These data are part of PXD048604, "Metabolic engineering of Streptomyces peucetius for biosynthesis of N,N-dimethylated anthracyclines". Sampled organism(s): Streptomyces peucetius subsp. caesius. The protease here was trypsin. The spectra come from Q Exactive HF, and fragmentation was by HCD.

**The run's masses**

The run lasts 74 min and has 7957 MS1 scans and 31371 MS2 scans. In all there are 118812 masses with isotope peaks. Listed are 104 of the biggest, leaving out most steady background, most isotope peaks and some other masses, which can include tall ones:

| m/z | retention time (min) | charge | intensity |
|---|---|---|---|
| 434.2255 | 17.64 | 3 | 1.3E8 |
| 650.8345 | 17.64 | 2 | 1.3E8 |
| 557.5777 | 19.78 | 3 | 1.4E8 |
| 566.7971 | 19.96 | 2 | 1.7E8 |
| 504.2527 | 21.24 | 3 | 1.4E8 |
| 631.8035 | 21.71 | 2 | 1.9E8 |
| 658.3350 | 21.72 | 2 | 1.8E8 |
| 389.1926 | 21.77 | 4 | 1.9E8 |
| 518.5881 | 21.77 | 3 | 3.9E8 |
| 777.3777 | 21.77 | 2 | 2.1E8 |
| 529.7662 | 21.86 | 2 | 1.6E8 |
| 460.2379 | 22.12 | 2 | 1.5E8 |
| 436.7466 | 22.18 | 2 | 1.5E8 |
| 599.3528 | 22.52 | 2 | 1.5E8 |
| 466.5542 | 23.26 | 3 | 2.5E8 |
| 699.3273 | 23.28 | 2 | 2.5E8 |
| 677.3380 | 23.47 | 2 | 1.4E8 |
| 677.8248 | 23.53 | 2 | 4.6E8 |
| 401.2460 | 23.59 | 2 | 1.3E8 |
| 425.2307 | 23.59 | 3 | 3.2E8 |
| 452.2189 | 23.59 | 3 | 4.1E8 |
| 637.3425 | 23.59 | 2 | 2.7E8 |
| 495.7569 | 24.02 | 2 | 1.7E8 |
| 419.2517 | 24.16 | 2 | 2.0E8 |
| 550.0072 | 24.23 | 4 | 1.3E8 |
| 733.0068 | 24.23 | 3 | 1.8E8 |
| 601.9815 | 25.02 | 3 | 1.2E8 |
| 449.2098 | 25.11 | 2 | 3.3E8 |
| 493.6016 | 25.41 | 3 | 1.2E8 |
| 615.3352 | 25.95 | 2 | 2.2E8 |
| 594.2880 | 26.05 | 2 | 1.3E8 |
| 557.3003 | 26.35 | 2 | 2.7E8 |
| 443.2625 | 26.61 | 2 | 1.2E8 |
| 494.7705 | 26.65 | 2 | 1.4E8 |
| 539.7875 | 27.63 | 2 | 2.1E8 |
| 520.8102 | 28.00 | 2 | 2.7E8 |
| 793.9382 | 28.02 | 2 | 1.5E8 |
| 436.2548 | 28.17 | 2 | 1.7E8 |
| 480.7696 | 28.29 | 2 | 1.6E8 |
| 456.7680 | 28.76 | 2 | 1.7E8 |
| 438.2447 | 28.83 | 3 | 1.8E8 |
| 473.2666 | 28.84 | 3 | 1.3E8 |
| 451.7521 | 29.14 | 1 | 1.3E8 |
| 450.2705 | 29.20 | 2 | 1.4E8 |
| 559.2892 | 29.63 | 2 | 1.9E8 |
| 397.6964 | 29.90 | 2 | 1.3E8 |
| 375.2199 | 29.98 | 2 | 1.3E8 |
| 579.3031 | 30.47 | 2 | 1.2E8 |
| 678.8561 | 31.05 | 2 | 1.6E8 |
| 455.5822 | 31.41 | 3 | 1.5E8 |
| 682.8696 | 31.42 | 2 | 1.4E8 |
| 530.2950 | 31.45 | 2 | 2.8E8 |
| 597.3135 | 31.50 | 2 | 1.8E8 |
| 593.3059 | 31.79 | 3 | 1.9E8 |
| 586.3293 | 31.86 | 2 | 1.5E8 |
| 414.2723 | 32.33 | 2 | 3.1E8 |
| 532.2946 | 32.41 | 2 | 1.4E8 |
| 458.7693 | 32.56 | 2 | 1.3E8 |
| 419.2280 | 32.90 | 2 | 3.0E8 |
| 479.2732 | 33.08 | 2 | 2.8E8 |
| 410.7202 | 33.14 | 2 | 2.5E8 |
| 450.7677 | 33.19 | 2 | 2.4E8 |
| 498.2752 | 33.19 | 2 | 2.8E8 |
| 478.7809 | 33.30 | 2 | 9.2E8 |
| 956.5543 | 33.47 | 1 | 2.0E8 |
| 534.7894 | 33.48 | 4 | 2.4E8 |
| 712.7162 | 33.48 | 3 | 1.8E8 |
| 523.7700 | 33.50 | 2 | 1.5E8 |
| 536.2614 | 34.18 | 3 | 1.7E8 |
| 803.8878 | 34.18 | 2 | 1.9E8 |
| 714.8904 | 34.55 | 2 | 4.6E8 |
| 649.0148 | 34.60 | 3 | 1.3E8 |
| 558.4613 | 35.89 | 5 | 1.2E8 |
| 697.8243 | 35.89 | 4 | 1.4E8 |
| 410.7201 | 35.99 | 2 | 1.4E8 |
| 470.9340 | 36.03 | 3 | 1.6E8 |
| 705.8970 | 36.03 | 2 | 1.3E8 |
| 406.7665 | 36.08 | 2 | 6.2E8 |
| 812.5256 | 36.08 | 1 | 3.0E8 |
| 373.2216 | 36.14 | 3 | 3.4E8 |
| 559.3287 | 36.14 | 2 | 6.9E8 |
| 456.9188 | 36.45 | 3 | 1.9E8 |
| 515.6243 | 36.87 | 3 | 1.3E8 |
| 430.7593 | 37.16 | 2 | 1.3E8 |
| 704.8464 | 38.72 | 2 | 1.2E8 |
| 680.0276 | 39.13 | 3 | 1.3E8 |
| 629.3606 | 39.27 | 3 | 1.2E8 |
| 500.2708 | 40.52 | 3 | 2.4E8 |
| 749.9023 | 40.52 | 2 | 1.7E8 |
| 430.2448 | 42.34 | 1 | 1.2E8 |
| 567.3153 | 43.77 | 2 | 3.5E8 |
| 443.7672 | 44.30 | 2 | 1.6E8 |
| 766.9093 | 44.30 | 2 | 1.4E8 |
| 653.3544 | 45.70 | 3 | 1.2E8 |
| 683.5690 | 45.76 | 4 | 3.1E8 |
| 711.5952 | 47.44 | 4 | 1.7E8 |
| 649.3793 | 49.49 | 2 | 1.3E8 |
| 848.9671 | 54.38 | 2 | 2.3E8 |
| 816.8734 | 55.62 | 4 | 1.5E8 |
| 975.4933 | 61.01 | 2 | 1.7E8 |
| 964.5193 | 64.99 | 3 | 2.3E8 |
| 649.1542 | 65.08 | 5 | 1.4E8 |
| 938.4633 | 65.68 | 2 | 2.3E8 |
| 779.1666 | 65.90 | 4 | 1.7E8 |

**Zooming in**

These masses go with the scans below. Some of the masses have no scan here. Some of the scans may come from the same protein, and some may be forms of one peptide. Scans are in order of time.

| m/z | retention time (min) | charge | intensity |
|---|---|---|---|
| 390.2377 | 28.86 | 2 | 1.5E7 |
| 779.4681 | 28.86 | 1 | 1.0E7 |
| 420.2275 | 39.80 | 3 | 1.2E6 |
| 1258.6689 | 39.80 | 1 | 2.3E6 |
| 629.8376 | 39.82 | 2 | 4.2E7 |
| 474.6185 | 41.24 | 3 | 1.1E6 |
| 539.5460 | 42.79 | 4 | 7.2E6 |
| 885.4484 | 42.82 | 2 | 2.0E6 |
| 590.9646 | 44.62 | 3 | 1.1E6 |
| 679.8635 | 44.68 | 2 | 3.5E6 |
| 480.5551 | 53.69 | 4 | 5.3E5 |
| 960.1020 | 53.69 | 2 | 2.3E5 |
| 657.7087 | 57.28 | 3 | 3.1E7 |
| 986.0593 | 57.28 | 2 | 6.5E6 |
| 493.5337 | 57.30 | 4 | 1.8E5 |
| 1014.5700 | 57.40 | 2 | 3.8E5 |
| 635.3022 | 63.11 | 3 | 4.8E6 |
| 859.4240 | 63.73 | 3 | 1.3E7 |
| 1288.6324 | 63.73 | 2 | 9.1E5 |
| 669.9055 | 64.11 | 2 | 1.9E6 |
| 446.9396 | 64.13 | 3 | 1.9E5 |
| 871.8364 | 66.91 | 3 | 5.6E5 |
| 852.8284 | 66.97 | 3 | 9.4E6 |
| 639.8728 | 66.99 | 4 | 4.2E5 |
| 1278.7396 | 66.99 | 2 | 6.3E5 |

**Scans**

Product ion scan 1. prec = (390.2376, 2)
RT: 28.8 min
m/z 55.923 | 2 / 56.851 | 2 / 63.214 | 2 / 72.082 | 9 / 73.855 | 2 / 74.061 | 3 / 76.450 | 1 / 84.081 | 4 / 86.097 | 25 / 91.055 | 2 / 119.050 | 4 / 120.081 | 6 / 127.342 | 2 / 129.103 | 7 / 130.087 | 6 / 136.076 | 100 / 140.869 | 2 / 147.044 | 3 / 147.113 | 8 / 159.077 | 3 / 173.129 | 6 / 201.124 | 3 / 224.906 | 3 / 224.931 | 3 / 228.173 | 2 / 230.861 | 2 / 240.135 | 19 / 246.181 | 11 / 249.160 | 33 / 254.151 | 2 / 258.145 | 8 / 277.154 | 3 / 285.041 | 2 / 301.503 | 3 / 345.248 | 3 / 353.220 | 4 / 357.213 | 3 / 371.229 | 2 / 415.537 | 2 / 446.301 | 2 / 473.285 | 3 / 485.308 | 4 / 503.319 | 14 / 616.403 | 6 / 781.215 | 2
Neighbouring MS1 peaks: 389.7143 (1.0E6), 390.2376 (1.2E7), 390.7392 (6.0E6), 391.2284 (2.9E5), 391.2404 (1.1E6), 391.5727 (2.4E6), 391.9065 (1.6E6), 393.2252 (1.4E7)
Top candidate: YLGTVVK
Match confidence: 99%
Protein: Polyribonucleotide nucleotidyltransferase (pnp, A0ABY6IDH1)
Matched peaks: 147.113 (y1), 246.181 (y2), 345.248 (y3), 446.301 (y4), 503.319 (y5), 616.403 (y6), 277.154 (b2), 129.103 (y1-H2O), 130.087 (y1-NH3), 228.173 (y2-H2O), 485.308 (y5-H2O), 249.160 (a2), 159.077 (GT internal), 173.129 (TV-CO internal), 201.124 (TV internal), 240.135 (GTV-H2O internal), 258.145 (GTV internal), 357.213 (GTVV internal), 371.229 (LGTV internal), 72.082 (immonium V), 74.061 (immonium T), 84.081 (immonium K-NH3), 86.097 (immonium L/I), 136.076 (immonium Y)

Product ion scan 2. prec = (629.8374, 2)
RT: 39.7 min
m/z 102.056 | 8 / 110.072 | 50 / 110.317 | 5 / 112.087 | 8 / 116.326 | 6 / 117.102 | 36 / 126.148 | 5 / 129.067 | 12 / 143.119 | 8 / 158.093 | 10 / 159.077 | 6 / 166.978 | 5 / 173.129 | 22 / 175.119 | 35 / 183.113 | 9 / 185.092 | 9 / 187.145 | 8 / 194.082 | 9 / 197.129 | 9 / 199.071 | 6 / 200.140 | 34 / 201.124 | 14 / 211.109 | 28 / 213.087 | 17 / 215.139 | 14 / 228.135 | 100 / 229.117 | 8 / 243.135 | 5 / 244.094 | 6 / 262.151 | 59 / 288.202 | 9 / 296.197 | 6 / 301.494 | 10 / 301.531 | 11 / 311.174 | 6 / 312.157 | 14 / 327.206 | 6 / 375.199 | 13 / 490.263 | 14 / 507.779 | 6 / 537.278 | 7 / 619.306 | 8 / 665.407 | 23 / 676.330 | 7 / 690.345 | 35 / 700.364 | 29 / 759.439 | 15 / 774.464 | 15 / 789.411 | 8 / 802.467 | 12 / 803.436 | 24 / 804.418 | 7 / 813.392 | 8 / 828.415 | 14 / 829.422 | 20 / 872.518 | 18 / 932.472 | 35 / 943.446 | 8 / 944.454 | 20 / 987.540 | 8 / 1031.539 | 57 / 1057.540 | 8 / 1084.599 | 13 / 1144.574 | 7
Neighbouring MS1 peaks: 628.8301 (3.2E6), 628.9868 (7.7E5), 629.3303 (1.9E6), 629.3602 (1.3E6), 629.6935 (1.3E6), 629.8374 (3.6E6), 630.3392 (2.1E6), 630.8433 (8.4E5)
Top candidate: VQVEIAEIDSR
Match confidence: 99%
Protein: Polyribonucleotide nucleotidyltransferase (pnp, A0ABY6IDH1)
Matched peaks: 175.119 (y1), 262.151 (y2), 490.263 (y4), 619.306 (y5), 690.345 (y6), 932.472 (y8), 1031.539 (y9), 228.135 (b2), 327.206 (b3), 158.093 (y1-NH3), 211.109 (b2-NH3), 200.140 (a2), 201.124 (VE-CO internal), 215.139 (EI-CO internal), 229.117 (VE internal), 243.135 (EI internal), 102.056 (immonium E), 112.087 (immonium R-NH3)
Probably mixed in: RPVVVNHPDLGETIAIR [z=3] - 288.202 (y2), 665.407 (b6), 759.439 (y7), 802.467 (b7), 872.518 (y8), 1084.599 (y10)

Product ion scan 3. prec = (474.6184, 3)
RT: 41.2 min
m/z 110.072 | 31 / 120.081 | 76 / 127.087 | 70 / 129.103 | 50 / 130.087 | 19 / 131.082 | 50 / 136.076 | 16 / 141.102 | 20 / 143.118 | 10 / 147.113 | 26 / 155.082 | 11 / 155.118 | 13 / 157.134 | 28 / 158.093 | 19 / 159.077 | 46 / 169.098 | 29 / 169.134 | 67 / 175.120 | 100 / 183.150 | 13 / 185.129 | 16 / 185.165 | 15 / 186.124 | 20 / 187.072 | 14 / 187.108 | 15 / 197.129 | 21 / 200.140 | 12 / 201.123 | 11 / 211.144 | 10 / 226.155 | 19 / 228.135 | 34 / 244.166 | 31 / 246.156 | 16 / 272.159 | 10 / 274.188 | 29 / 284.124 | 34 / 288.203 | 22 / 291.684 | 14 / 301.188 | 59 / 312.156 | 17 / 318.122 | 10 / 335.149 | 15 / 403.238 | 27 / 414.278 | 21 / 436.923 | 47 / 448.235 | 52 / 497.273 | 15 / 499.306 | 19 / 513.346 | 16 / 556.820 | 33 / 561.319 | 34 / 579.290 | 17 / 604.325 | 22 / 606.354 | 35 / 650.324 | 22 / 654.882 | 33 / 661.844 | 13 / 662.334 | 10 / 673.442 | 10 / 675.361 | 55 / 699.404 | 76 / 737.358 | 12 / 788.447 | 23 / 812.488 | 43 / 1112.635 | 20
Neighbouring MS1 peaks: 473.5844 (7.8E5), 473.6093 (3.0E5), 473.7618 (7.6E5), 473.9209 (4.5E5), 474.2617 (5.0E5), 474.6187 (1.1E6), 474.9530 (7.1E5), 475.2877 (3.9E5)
Top candidate: IPVDK[+57.0215]IGEVIGPK
Match confidence: 85%
Protein: Polyribonucleotide nucleotidyltransferase (pnp, A0ABY6IDH1)
Matched peaks: 147.113 (y1), 244.166 (y2), 301.188 (y3), 513.346 (y5), 699.404 (y7), 812.488 (y8), 499.306 (y9^2), 1112.635 (y10), 556.820 (y10^2), 606.354 (y11^2), 654.882 (y12^2), 436.923 (y12^3), 211.144 (b2), 129.103 (y1-H2O), 130.087 (y1-NH3), 226.155 (y2-H2O), 183.150 (a2), 312.156 (PVD internal), 497.273 (PVDK[+57.0215] internal)

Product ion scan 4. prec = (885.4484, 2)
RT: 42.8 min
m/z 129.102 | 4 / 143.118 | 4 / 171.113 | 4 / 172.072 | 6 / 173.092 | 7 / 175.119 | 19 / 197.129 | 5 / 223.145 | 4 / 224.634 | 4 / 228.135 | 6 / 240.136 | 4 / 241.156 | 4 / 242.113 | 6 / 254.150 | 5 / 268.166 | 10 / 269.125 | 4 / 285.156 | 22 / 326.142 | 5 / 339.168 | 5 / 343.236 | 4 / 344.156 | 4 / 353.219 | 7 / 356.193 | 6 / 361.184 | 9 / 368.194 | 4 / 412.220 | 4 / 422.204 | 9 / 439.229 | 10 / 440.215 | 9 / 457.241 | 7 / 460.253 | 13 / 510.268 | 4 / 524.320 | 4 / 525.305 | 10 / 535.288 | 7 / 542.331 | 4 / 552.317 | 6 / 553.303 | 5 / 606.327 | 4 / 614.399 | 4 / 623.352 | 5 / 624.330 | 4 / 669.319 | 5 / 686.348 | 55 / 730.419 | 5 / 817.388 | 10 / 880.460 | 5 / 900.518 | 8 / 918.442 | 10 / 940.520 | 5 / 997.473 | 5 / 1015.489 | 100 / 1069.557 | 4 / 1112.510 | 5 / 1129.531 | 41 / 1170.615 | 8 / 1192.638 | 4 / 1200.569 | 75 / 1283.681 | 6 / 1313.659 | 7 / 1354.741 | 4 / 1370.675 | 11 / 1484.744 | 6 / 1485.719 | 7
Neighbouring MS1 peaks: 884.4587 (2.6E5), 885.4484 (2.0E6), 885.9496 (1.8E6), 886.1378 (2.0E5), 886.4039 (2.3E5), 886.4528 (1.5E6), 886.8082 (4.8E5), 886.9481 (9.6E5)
Top candidate: ATINGIANPTMPEVGER
Match confidence: 99%
Protein: Polyribonucleotide nucleotidyltransferase (pnp, A0ABY6IDH1)
Matched peaks: 175.119 (y1), 361.184 (y3), 460.253 (y4), 686.348 (y6), 817.388 (y7), 918.442 (y8), 1015.489 (y9), 1129.531 (y10), 1200.569 (y11), 1313.659 (y12), 1370.675 (y13), 173.092 (b2), 457.241 (b5), 344.156 (y3-NH3), 669.319 (y6-NH3), 997.473 (y9-H2O), 1112.510 (y10-NH3), 268.166 (b3-H2O), 439.229 (b5-H2O), 440.215 (b5-NH3), 552.317 (b6-H2O), 553.303 (b6-NH3), 623.352 (b7-H2O), 624.330 (b7-NH3), 143.118 (GI-CO internal), 171.113 (GI internal), 172.072 (NG internal), 228.135 (IN internal), 285.156 (ING internal), 356.193 (NGIA internal)

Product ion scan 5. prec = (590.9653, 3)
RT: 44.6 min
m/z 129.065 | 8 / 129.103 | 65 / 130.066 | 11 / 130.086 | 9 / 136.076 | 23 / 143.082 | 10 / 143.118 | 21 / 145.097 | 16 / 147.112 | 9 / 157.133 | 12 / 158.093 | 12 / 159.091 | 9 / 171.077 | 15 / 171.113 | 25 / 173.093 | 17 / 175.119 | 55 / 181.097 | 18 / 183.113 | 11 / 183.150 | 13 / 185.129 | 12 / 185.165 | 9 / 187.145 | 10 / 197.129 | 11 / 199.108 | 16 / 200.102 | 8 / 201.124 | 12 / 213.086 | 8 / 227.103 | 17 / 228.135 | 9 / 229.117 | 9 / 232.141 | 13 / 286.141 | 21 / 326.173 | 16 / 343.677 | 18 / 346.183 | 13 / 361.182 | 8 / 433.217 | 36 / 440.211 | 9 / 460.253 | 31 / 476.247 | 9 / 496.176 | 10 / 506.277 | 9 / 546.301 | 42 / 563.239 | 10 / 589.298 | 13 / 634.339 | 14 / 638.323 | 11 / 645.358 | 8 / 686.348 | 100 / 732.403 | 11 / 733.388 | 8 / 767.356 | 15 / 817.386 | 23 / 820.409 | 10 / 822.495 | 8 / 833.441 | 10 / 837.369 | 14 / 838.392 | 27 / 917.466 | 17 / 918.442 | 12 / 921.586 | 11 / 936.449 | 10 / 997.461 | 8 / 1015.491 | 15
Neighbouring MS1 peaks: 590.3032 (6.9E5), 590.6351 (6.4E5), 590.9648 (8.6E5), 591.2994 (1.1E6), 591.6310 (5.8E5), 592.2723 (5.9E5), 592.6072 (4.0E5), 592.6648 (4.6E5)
Relative to scan 4, this peptide measures about 0.99 Da heavier. The peaks in common include that scan's b2, y1, y3, y4, y6, y7, y8 and y9.
Top candidate: ATIN[+0.9840]GIANPTMPEVGER
Match confidence: 75%
Not ruled out: ATINGIAN[+0.9840]PTMPEVGER (10%); ATINGIANPTMPEVGER selected as M+1 (5%)
Deamidation and a 13C precursor both add about 1 Da.
Protein: Polyribonucleotide nucleotidyltransferase (pnp, A0ABY6IDH1)
Matched peaks for the first candidate: 175.119 (y1), 361.182 (y3), 181.097 (y3^2), 460.253 (y4), 589.298 (y5), 686.348 (y6), 343.677 (y6^2), 817.386 (y7), 918.442 (y8), 1015.491 (y9), 173.093 (b2), 158.093 (y1-NH3), 286.141 (y5-H2O^2), 440.211 (b5-H2O), 145.097 (a2), 326.173 (PEV internal)

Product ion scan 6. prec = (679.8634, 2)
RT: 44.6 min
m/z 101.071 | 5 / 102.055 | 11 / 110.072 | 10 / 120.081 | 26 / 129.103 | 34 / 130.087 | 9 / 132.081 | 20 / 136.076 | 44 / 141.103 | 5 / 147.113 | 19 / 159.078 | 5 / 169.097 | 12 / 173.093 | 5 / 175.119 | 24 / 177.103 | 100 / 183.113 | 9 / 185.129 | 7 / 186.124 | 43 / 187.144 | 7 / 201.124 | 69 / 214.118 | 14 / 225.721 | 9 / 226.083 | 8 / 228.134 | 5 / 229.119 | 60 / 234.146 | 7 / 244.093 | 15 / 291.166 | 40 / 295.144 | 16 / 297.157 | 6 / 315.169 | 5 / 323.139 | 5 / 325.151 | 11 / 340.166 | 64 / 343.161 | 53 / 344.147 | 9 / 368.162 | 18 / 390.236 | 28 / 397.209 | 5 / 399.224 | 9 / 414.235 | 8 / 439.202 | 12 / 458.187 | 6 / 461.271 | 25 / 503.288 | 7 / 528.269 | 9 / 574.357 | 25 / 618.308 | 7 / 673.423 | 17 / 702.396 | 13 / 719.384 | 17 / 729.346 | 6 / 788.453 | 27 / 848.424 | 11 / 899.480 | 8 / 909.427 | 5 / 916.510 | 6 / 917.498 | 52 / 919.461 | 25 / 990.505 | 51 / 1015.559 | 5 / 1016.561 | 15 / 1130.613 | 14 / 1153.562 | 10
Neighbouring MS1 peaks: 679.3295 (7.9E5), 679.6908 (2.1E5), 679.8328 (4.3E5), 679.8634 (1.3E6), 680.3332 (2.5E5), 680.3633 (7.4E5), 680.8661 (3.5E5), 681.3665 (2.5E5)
Top candidate: VENVEDVLAVGSK
Match confidence: 99%
Protein: Polyribonucleotide nucleotidyltransferase (pnp, A0ABY6IDH1)
Matched peaks: 147.113 (y1), 234.146 (y2), 291.166 (y3), 390.236 (y4), 461.271 (y5), 574.357 (y6), 673.423 (y7), 788.453 (y8), 917.498 (y9), 1016.561 (y10), 1130.613 (y11), 229.119 (b2), 343.161 (b3), 129.103 (y1-H2O), 130.087 (y1-NH3), 899.480 (y9-H2O), 325.151 (b3-H2O), 201.124 (a2), 315.169 (a3), 228.134 (AVG internal), 344.147 (VED internal), 399.224 (DVLA internal), 458.187 (NVED internal), 102.055 (immonium E)

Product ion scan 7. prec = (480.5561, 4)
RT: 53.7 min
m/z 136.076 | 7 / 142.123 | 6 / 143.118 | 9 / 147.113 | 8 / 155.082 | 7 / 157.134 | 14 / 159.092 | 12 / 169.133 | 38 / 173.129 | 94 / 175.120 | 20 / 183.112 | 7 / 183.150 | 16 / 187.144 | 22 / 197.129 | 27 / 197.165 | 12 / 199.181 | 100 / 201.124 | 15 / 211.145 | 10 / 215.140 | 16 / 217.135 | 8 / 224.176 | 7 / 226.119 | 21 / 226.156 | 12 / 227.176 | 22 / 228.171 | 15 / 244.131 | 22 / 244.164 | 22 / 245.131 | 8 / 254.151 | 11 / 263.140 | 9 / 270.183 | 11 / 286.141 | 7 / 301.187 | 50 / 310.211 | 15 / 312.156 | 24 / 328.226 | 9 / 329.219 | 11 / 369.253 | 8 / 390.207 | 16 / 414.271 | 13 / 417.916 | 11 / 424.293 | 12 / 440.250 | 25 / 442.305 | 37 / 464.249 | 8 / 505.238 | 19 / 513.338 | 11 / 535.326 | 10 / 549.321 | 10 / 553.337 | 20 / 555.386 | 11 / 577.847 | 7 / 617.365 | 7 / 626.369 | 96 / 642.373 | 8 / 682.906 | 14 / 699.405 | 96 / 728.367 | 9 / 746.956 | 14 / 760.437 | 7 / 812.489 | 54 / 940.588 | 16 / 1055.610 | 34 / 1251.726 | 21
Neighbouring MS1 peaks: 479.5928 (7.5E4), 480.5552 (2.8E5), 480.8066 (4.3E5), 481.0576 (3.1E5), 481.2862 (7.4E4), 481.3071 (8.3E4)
Compared with scan 3, this peptide measures about 497.36 Da heavier. Recurring here: scan 3's y1, y2, y3, y5, y7 and y8.
Top candidate: IITVKIPVDKIGEVIGPK
Match confidence: 99%
Protein: Polyribonucleotide nucleotidyltransferase (pnp, A0ABY6IDH1)
Matched peaks: 147.113 (y1), 244.164 (y2), 301.187 (y3), 414.271 (y4), 513.338 (y5), 642.373 (y6), 699.405 (y7), 812.489 (y8), 940.588 (y9), 1055.610 (y10), 577.847 (y11^2), 1251.726 (y12), 626.369 (y12^2), 417.916 (y12^3), 682.906 (y13^2), 746.956 (y14^2), 227.176 (b2), 328.226 (b3), 555.386 (b5), 226.156 (y2-H2O), 617.365 (y12-H2O^2), 310.211 (b3-H2O), 424.293 (b8-NH3^2), 199.181 (a2), 155.082 (GP internal), 169.133 (PV-CO internal), 173.129 (TV-CO internal), 183.112 (TV-H2O internal), 183.150 (IP-CO internal), 187.144 (IT-CO internal), 197.129 (PV internal), 201.124 (TV internal), 211.145 (IP internal), 215.140 (IT internal), 228.171 (VK internal), 244.131 (DK internal), 270.183 (VIG internal), 286.141 (GEV internal), 312.156 (PVD internal), 329.219 (TVK internal), 440.250 (PVDK internal), 442.305 (ITVK internal), 553.337 (PVDKI internal)

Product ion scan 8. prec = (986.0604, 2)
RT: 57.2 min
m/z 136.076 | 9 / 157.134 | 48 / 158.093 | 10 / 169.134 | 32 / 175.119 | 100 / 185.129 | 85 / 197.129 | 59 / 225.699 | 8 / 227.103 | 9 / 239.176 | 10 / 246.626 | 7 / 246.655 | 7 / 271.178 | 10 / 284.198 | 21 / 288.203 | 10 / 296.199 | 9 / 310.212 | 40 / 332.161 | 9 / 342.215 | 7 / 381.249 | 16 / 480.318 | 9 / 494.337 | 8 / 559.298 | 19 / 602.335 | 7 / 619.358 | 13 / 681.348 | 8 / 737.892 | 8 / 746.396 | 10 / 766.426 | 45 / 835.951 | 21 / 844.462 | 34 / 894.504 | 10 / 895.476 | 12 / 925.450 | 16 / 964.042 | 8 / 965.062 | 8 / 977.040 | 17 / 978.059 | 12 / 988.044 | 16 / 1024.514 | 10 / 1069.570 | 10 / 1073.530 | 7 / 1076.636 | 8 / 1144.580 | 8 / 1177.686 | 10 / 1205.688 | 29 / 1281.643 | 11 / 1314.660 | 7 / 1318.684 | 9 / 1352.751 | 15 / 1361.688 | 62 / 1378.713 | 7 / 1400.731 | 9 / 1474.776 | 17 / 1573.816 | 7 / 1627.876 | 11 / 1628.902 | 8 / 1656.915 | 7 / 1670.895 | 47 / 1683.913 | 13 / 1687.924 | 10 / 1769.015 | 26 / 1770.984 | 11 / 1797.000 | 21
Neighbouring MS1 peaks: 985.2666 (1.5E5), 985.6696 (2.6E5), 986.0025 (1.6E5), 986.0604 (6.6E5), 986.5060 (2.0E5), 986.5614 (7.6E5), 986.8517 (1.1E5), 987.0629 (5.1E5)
Top candidate: AIVPVLPTREEFPYAIR
Match confidence: 99%
Protein: Polyribonucleotide nucleotidyltransferase (pnp, A0ABY6IDH1)
Matched peaks: 175.119 (y1), 288.203 (y2), 619.358 (y5), 766.426 (y6), 895.476 (y7), 1024.514 (y8), 1281.643 (y10), 1378.713 (y11), 746.396 (y12^2), 1687.924 (y14), 844.462 (y14^2), 185.129 (b2), 284.198 (b3), 381.249 (b4), 480.318 (b5), 1076.636 (b10), 1205.688 (b11), 1352.751 (b12), 1683.913 (b15), 1797.000 (b16), 158.093 (y1-NH3), 271.178 (y2-NH3), 342.215 (y3-NH3), 602.335 (y5-NH3), 1361.688 (y11-NH3), 681.348 (y11-NH3^2), 1474.776 (y12-NH3), 737.892 (y12-NH3^2), 1670.895 (y14-NH3), 835.951 (y14-NH3^2), 157.134 (a2), 977.040 (prec-H2O^2), 169.134 (VP-CO internal), 197.129 (VP internal), 296.199 (VPV internal), 310.212 (IVP internal), 332.161 (PYA internal), 136.076 (immonium Y)

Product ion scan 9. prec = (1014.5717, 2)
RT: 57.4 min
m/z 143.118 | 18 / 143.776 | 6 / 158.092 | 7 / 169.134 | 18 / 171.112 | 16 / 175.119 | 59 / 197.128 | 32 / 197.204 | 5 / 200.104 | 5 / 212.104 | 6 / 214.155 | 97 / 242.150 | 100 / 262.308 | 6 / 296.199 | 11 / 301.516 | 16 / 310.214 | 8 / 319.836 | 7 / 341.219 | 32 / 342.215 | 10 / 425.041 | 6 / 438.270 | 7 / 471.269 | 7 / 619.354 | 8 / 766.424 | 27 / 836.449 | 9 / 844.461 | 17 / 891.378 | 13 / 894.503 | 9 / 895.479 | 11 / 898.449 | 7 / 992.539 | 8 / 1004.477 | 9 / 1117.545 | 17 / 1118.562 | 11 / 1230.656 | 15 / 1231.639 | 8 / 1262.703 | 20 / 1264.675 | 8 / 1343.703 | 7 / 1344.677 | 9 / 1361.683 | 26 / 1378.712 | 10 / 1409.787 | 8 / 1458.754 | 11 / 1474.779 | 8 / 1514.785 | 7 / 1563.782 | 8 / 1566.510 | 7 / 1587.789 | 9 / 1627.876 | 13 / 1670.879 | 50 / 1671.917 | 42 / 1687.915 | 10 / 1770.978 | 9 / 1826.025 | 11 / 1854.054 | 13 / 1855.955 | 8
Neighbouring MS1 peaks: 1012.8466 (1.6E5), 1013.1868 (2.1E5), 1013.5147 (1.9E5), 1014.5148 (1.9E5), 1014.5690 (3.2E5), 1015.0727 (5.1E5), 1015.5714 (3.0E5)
Against scan 8, the neutral mass is about 57.02 Da heavier. Shared peaks include scan 8's y1, y5, y6, y7, y11, y14 and y14^2. Moved by the same mass: scan 8's b2 to 242.150, b3 to 341.219, b4 to 438.270, b11 to 1262.703, b12 to 1409.787.
Top candidate: [+57.0215]-AIVPVLPTREEFPYAIR
Match confidence: 70%
Protein: Polyribonucleotide nucleotidyltransferase (pnp, A0ABY6IDH1), if the peptide is right
Matched peaks: 175.119 (y1), 619.354 (y5), 766.424 (y6), 895.479 (y7), 1378.712 (y11), 1687.915 (y14), 844.461 (y14^2), 242.150 (b2), 341.219 (b3), 438.270 (b4), 1262.703 (b11), 1409.787 (b12), 158.092 (y1-NH3), 342.215 (y3-NH3), 1361.683 (y11-NH3), 1474.779 (y12-NH3), 1670.879 (y14-NH3), 214.155 (a2), 169.134 (VP-CO internal), 197.128 (VP internal), 296.199 (VPV internal), 310.214 (IVP internal)

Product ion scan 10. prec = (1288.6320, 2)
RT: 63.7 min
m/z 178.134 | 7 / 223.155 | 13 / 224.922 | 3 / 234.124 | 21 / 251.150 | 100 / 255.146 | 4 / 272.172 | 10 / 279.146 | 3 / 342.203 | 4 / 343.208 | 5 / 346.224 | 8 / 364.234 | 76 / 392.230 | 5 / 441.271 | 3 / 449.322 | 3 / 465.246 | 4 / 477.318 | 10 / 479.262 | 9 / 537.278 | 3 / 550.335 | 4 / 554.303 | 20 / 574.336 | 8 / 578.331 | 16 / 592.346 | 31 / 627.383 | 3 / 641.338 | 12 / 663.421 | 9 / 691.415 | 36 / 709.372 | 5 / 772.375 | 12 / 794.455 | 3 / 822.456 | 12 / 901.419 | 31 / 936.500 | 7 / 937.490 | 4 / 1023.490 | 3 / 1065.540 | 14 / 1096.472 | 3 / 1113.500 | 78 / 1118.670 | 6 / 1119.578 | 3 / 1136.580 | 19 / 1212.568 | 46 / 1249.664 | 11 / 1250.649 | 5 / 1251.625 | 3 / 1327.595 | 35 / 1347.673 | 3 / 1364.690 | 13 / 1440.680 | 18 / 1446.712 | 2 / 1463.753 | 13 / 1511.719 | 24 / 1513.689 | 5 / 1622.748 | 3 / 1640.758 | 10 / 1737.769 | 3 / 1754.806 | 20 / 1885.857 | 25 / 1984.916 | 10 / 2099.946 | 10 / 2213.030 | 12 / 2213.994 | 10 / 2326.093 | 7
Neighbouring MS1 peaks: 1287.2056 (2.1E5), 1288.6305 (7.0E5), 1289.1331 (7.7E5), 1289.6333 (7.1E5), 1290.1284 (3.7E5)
Top candidate: LHILDVMNEAIDVPDEMSPNAPR
Match confidence: 99%
Protein: Polyribonucleotide nucleotidyltransferase (pnp, A0ABY6IDH1)
Matched peaks: 272.172 (y2), 343.208 (y3), 554.303 (y5), 641.338 (y6), 772.375 (y7), 901.419 (y8), 1113.500 (y10), 1212.568 (y11), 1327.595 (y12), 1440.680 (y13), 1511.719 (y14), 1640.758 (y15), 1754.806 (y16), 1885.857 (y17), 1984.916 (y18), 2099.946 (y19), 2213.030 (y20), 2326.093 (y21), 251.150 (b2), 364.234 (b3), 477.318 (b4), 592.346 (b5), 691.415 (b6), 822.456 (b7), 936.500 (b8), 1065.540 (b9), 1136.580 (b10), 1249.664 (b11), 1364.690 (b12), 1463.753 (b13), 255.146 (y2-NH3), 537.278 (y5-NH3), 1096.472 (y10-NH3), 1622.748 (y15-H2O), 1737.769 (y16-NH3), 346.224 (b3-H2O), 574.336 (b5-H2O), 1347.673 (b12-NH3), 223.155 (a2), 449.322 (a4), 663.421 (a6), 794.455 (a7), 342.203 (ILD internal), 441.271 (ILDV internal), 479.262 (HILD internal)

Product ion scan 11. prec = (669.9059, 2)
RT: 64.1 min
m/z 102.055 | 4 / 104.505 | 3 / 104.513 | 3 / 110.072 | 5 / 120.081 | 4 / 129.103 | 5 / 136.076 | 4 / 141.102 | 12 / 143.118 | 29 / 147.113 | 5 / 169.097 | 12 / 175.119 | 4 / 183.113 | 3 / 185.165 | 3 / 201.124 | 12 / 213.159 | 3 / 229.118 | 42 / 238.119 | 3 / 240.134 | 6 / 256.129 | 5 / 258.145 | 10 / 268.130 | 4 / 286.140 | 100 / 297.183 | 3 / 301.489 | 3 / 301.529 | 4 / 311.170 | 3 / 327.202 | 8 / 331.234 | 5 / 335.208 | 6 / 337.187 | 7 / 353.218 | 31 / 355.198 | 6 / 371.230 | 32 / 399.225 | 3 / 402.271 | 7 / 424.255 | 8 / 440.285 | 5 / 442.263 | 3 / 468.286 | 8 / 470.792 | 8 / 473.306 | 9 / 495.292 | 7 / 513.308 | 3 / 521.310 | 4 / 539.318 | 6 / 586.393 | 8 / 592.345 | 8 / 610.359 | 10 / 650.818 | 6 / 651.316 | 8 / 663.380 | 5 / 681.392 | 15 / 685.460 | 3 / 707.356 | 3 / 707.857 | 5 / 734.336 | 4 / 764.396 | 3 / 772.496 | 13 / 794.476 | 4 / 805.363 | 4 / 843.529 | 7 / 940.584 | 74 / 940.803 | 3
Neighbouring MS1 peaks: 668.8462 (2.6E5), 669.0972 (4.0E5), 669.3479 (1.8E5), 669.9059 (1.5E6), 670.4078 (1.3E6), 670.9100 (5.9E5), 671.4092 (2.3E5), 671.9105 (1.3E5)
Top candidate: LDGIPASVLAAALK
Match confidence: 99%
Protein: Polyribonucleotide nucleotidyltransferase (pnp, A0ABY6IDH1)
Matched peaks: 147.113 (y1), 331.234 (y3), 402.271 (y4), 473.306 (y5), 586.393 (y6), 685.460 (y7), 772.496 (y8), 843.529 (y9), 940.584 (y10), 470.792 (y10^2), 229.118 (b2), 286.140 (b3), 399.225 (b4), 129.103 (y1-H2O), 268.130 (b3-H2O), 201.124 (a2), 258.145 (a3), 371.230 (a4), 141.102 (PA-CO internal), 169.097 (PA internal), 185.165 (VL-CO internal), 213.159 (VL internal), 238.119 (PAS-H2O internal), 256.129 (PAS internal), 327.202 (LAAA internal), 355.198 (PASV internal), 468.286 (PASVL internal), 539.318 (PASVLA internal)

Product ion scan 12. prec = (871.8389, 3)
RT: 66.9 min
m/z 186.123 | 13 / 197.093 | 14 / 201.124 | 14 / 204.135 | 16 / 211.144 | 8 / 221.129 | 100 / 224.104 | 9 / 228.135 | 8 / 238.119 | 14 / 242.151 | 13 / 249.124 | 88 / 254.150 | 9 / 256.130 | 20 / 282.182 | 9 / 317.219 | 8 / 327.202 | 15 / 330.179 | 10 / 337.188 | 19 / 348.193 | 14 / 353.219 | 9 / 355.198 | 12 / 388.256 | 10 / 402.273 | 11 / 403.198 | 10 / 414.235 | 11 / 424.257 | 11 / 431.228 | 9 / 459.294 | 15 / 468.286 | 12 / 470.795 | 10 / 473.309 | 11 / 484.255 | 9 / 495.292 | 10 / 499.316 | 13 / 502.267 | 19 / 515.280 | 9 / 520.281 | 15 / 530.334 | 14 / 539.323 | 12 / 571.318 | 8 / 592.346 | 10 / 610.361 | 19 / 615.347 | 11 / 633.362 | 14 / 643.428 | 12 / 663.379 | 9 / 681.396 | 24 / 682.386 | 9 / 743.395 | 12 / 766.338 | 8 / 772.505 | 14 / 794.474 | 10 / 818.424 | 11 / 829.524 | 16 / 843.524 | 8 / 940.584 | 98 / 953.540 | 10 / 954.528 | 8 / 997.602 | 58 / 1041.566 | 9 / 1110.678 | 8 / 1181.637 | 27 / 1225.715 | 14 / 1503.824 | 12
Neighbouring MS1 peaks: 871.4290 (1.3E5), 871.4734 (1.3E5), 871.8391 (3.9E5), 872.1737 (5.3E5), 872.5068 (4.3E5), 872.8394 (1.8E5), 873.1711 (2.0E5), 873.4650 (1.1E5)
Top candidate: TFVTALQLDTKLDGIPASVLAAALK[+57.0215]
Match confidence: 20%
Not ruled out: TFVTALQLDTK[+57.0215]LDGIPASVLAAALK (15%)
Same sequence; the site is what is uncertain.
Protein: Polyribonucleotide nucleotidyltransferase (pnp, A0ABY6IDH1), if the peptide is right
Matched peaks for the first candidate: 204.135 (y1), 317.219 (y2), 388.256 (y3), 459.294 (y4), 530.334 (y5), 829.524 (y8), 997.602 (y10), 1110.678 (y11), 249.124 (b2), 348.193 (b3), 520.281 (b5), 633.362 (b6), 1503.824 (b14), 186.123 (y1-H2O), 330.179 (b3-H2O), 431.228 (b4-H2O), 502.267 (b5-H2O), 615.347 (b6-H2O), 221.129 (a2), 201.124 (VT internal), 211.144 (IP internal), 238.119 (PAS-H2O internal), 242.151 (LQ internal), 256.130 (PAS internal), 282.182 (IPA internal), 327.202 (LAAA internal), 355.198 (PASV internal), 414.235 (TALQ internal), 468.286 (PASVL internal), 539.323 (PASVLA internal)

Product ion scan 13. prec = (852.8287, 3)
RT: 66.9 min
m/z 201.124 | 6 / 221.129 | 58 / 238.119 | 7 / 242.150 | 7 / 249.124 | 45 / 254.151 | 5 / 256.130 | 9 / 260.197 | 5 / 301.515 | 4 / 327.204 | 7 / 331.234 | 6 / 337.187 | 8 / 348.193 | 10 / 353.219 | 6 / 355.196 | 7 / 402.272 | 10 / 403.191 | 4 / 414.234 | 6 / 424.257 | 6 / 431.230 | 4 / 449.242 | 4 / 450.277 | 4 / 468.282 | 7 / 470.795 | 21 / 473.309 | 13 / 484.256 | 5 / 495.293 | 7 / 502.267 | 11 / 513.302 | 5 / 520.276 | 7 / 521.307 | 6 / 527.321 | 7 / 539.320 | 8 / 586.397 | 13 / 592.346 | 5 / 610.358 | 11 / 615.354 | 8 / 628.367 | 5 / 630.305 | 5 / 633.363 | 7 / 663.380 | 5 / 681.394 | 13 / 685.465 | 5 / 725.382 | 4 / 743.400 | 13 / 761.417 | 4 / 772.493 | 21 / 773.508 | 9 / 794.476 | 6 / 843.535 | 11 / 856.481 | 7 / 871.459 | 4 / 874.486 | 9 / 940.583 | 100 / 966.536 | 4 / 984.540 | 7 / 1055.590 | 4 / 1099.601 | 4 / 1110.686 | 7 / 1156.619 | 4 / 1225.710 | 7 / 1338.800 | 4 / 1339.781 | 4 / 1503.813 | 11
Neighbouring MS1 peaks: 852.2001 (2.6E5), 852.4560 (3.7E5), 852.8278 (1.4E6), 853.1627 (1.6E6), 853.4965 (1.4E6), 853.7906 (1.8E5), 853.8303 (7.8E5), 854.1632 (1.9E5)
Relative to scan 11, this peptide measures about 1217.67 Da heavier. Recurring here: scan 11's y4, y5, y6, y7, y8, y9, y10 and y10^2. Moved by the same mass: that scan's b3 to 1503.813 (b14 here).
Top candidate: TFVTALQLDTKLDGIPASVLAAALK
Match confidence: 99%
Protein: Polyribonucleotide nucleotidyltransferase (pnp, A0ABY6IDH1)
Matched peaks: 260.197 (y2), 331.234 (y3), 402.272 (y4), 473.309 (y5), 586.397 (y6), 685.465 (y7), 772.493 (y8), 843.535 (y9), 940.583 (y10), 470.795 (y10^2), 1110.686 (y12), 1225.710 (y13), 1338.800 (y14), 249.124 (b2), 348.193 (b3), 449.242 (b4), 520.276 (b5), 633.363 (b6), 761.417 (b7), 1503.813 (b14), 431.230 (b4-H2O), 502.267 (b5-H2O), 615.354 (b6-H2O), 221.129 (a2), 201.124 (VT internal), 238.119 (PAS-H2O internal), 242.150 (LQ internal), 256.130 (PAS internal), 327.204 (LAAA internal), 355.196 (PASV internal), 414.234 (TALQ internal), 468.282 (PASVL internal), 539.320 (PASVLA internal)

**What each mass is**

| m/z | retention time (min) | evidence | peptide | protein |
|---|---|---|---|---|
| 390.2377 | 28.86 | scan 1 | YLGTVVK | pnp |
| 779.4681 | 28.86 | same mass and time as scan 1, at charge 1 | YLGTVVK | pnp |
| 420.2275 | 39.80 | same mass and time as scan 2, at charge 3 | VQVEIAEIDSR | pnp |
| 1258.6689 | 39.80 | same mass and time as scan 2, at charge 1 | VQVEIAEIDSR | pnp |
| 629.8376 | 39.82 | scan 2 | VQVEIAEIDSR | pnp |
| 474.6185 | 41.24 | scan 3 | IPVDK[+57.0215]IGEVIGPK | pnp |
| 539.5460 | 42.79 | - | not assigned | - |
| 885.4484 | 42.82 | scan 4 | ATINGIANPTMPEVGER | pnp |
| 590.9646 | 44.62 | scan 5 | ATIN[+0.9840]GIANPTMPEVGER (uncertain) | pnp |
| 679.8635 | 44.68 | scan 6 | VENVEDVLAVGSK | pnp |
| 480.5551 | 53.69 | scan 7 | IITVKIPVDKIGEVIGPK | pnp |
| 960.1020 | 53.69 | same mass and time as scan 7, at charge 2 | IITVKIPVDKIGEVIGPK | pnp |
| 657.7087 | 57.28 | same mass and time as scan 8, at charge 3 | AIVPVLPTREEFPYAIR | pnp |
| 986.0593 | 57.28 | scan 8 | AIVPVLPTREEFPYAIR | pnp |
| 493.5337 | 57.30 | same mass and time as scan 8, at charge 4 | AIVPVLPTREEFPYAIR | pnp |
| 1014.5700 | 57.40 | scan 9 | [+57.0215]-AIVPVLPTREEFPYAIR (uncertain) | pnp, if the peptide is right |
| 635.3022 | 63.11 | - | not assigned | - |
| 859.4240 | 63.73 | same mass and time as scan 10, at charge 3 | LHILDVMNEAIDVPDEMSPNAPR | pnp |
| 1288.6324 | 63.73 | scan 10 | LHILDVMNEAIDVPDEMSPNAPR | pnp |
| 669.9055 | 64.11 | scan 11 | LDGIPASVLAAALK | pnp |
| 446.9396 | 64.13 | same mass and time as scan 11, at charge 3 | LDGIPASVLAAALK | pnp |
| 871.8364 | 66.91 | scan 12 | TFVTALQLDTKLDGIPASVLAAALK[+57.0215] (only a guess) | pnp, if the peptide is right |
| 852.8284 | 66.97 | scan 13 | TFVTALQLDTKLDGIPASVLAAALK | pnp |
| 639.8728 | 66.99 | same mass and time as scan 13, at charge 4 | TFVTALQLDTKLDGIPASVLAAALK | pnp |
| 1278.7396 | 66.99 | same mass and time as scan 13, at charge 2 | TFVTALQLDTKLDGIPASVLAAALK | pnp |

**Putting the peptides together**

- Scans 1, 2, 3, 4, 5, 6, 7, 8, 10, 11 and 13: 10 peptides of Polyribonucleotide nucleotidyltransferase (pnp, A0ABY6IDH1). These scans cover residues 434-450, 528-552, 559-599, 637-660 and 692-715 of its 738 residues. Scans 9 and 12 may belong here too.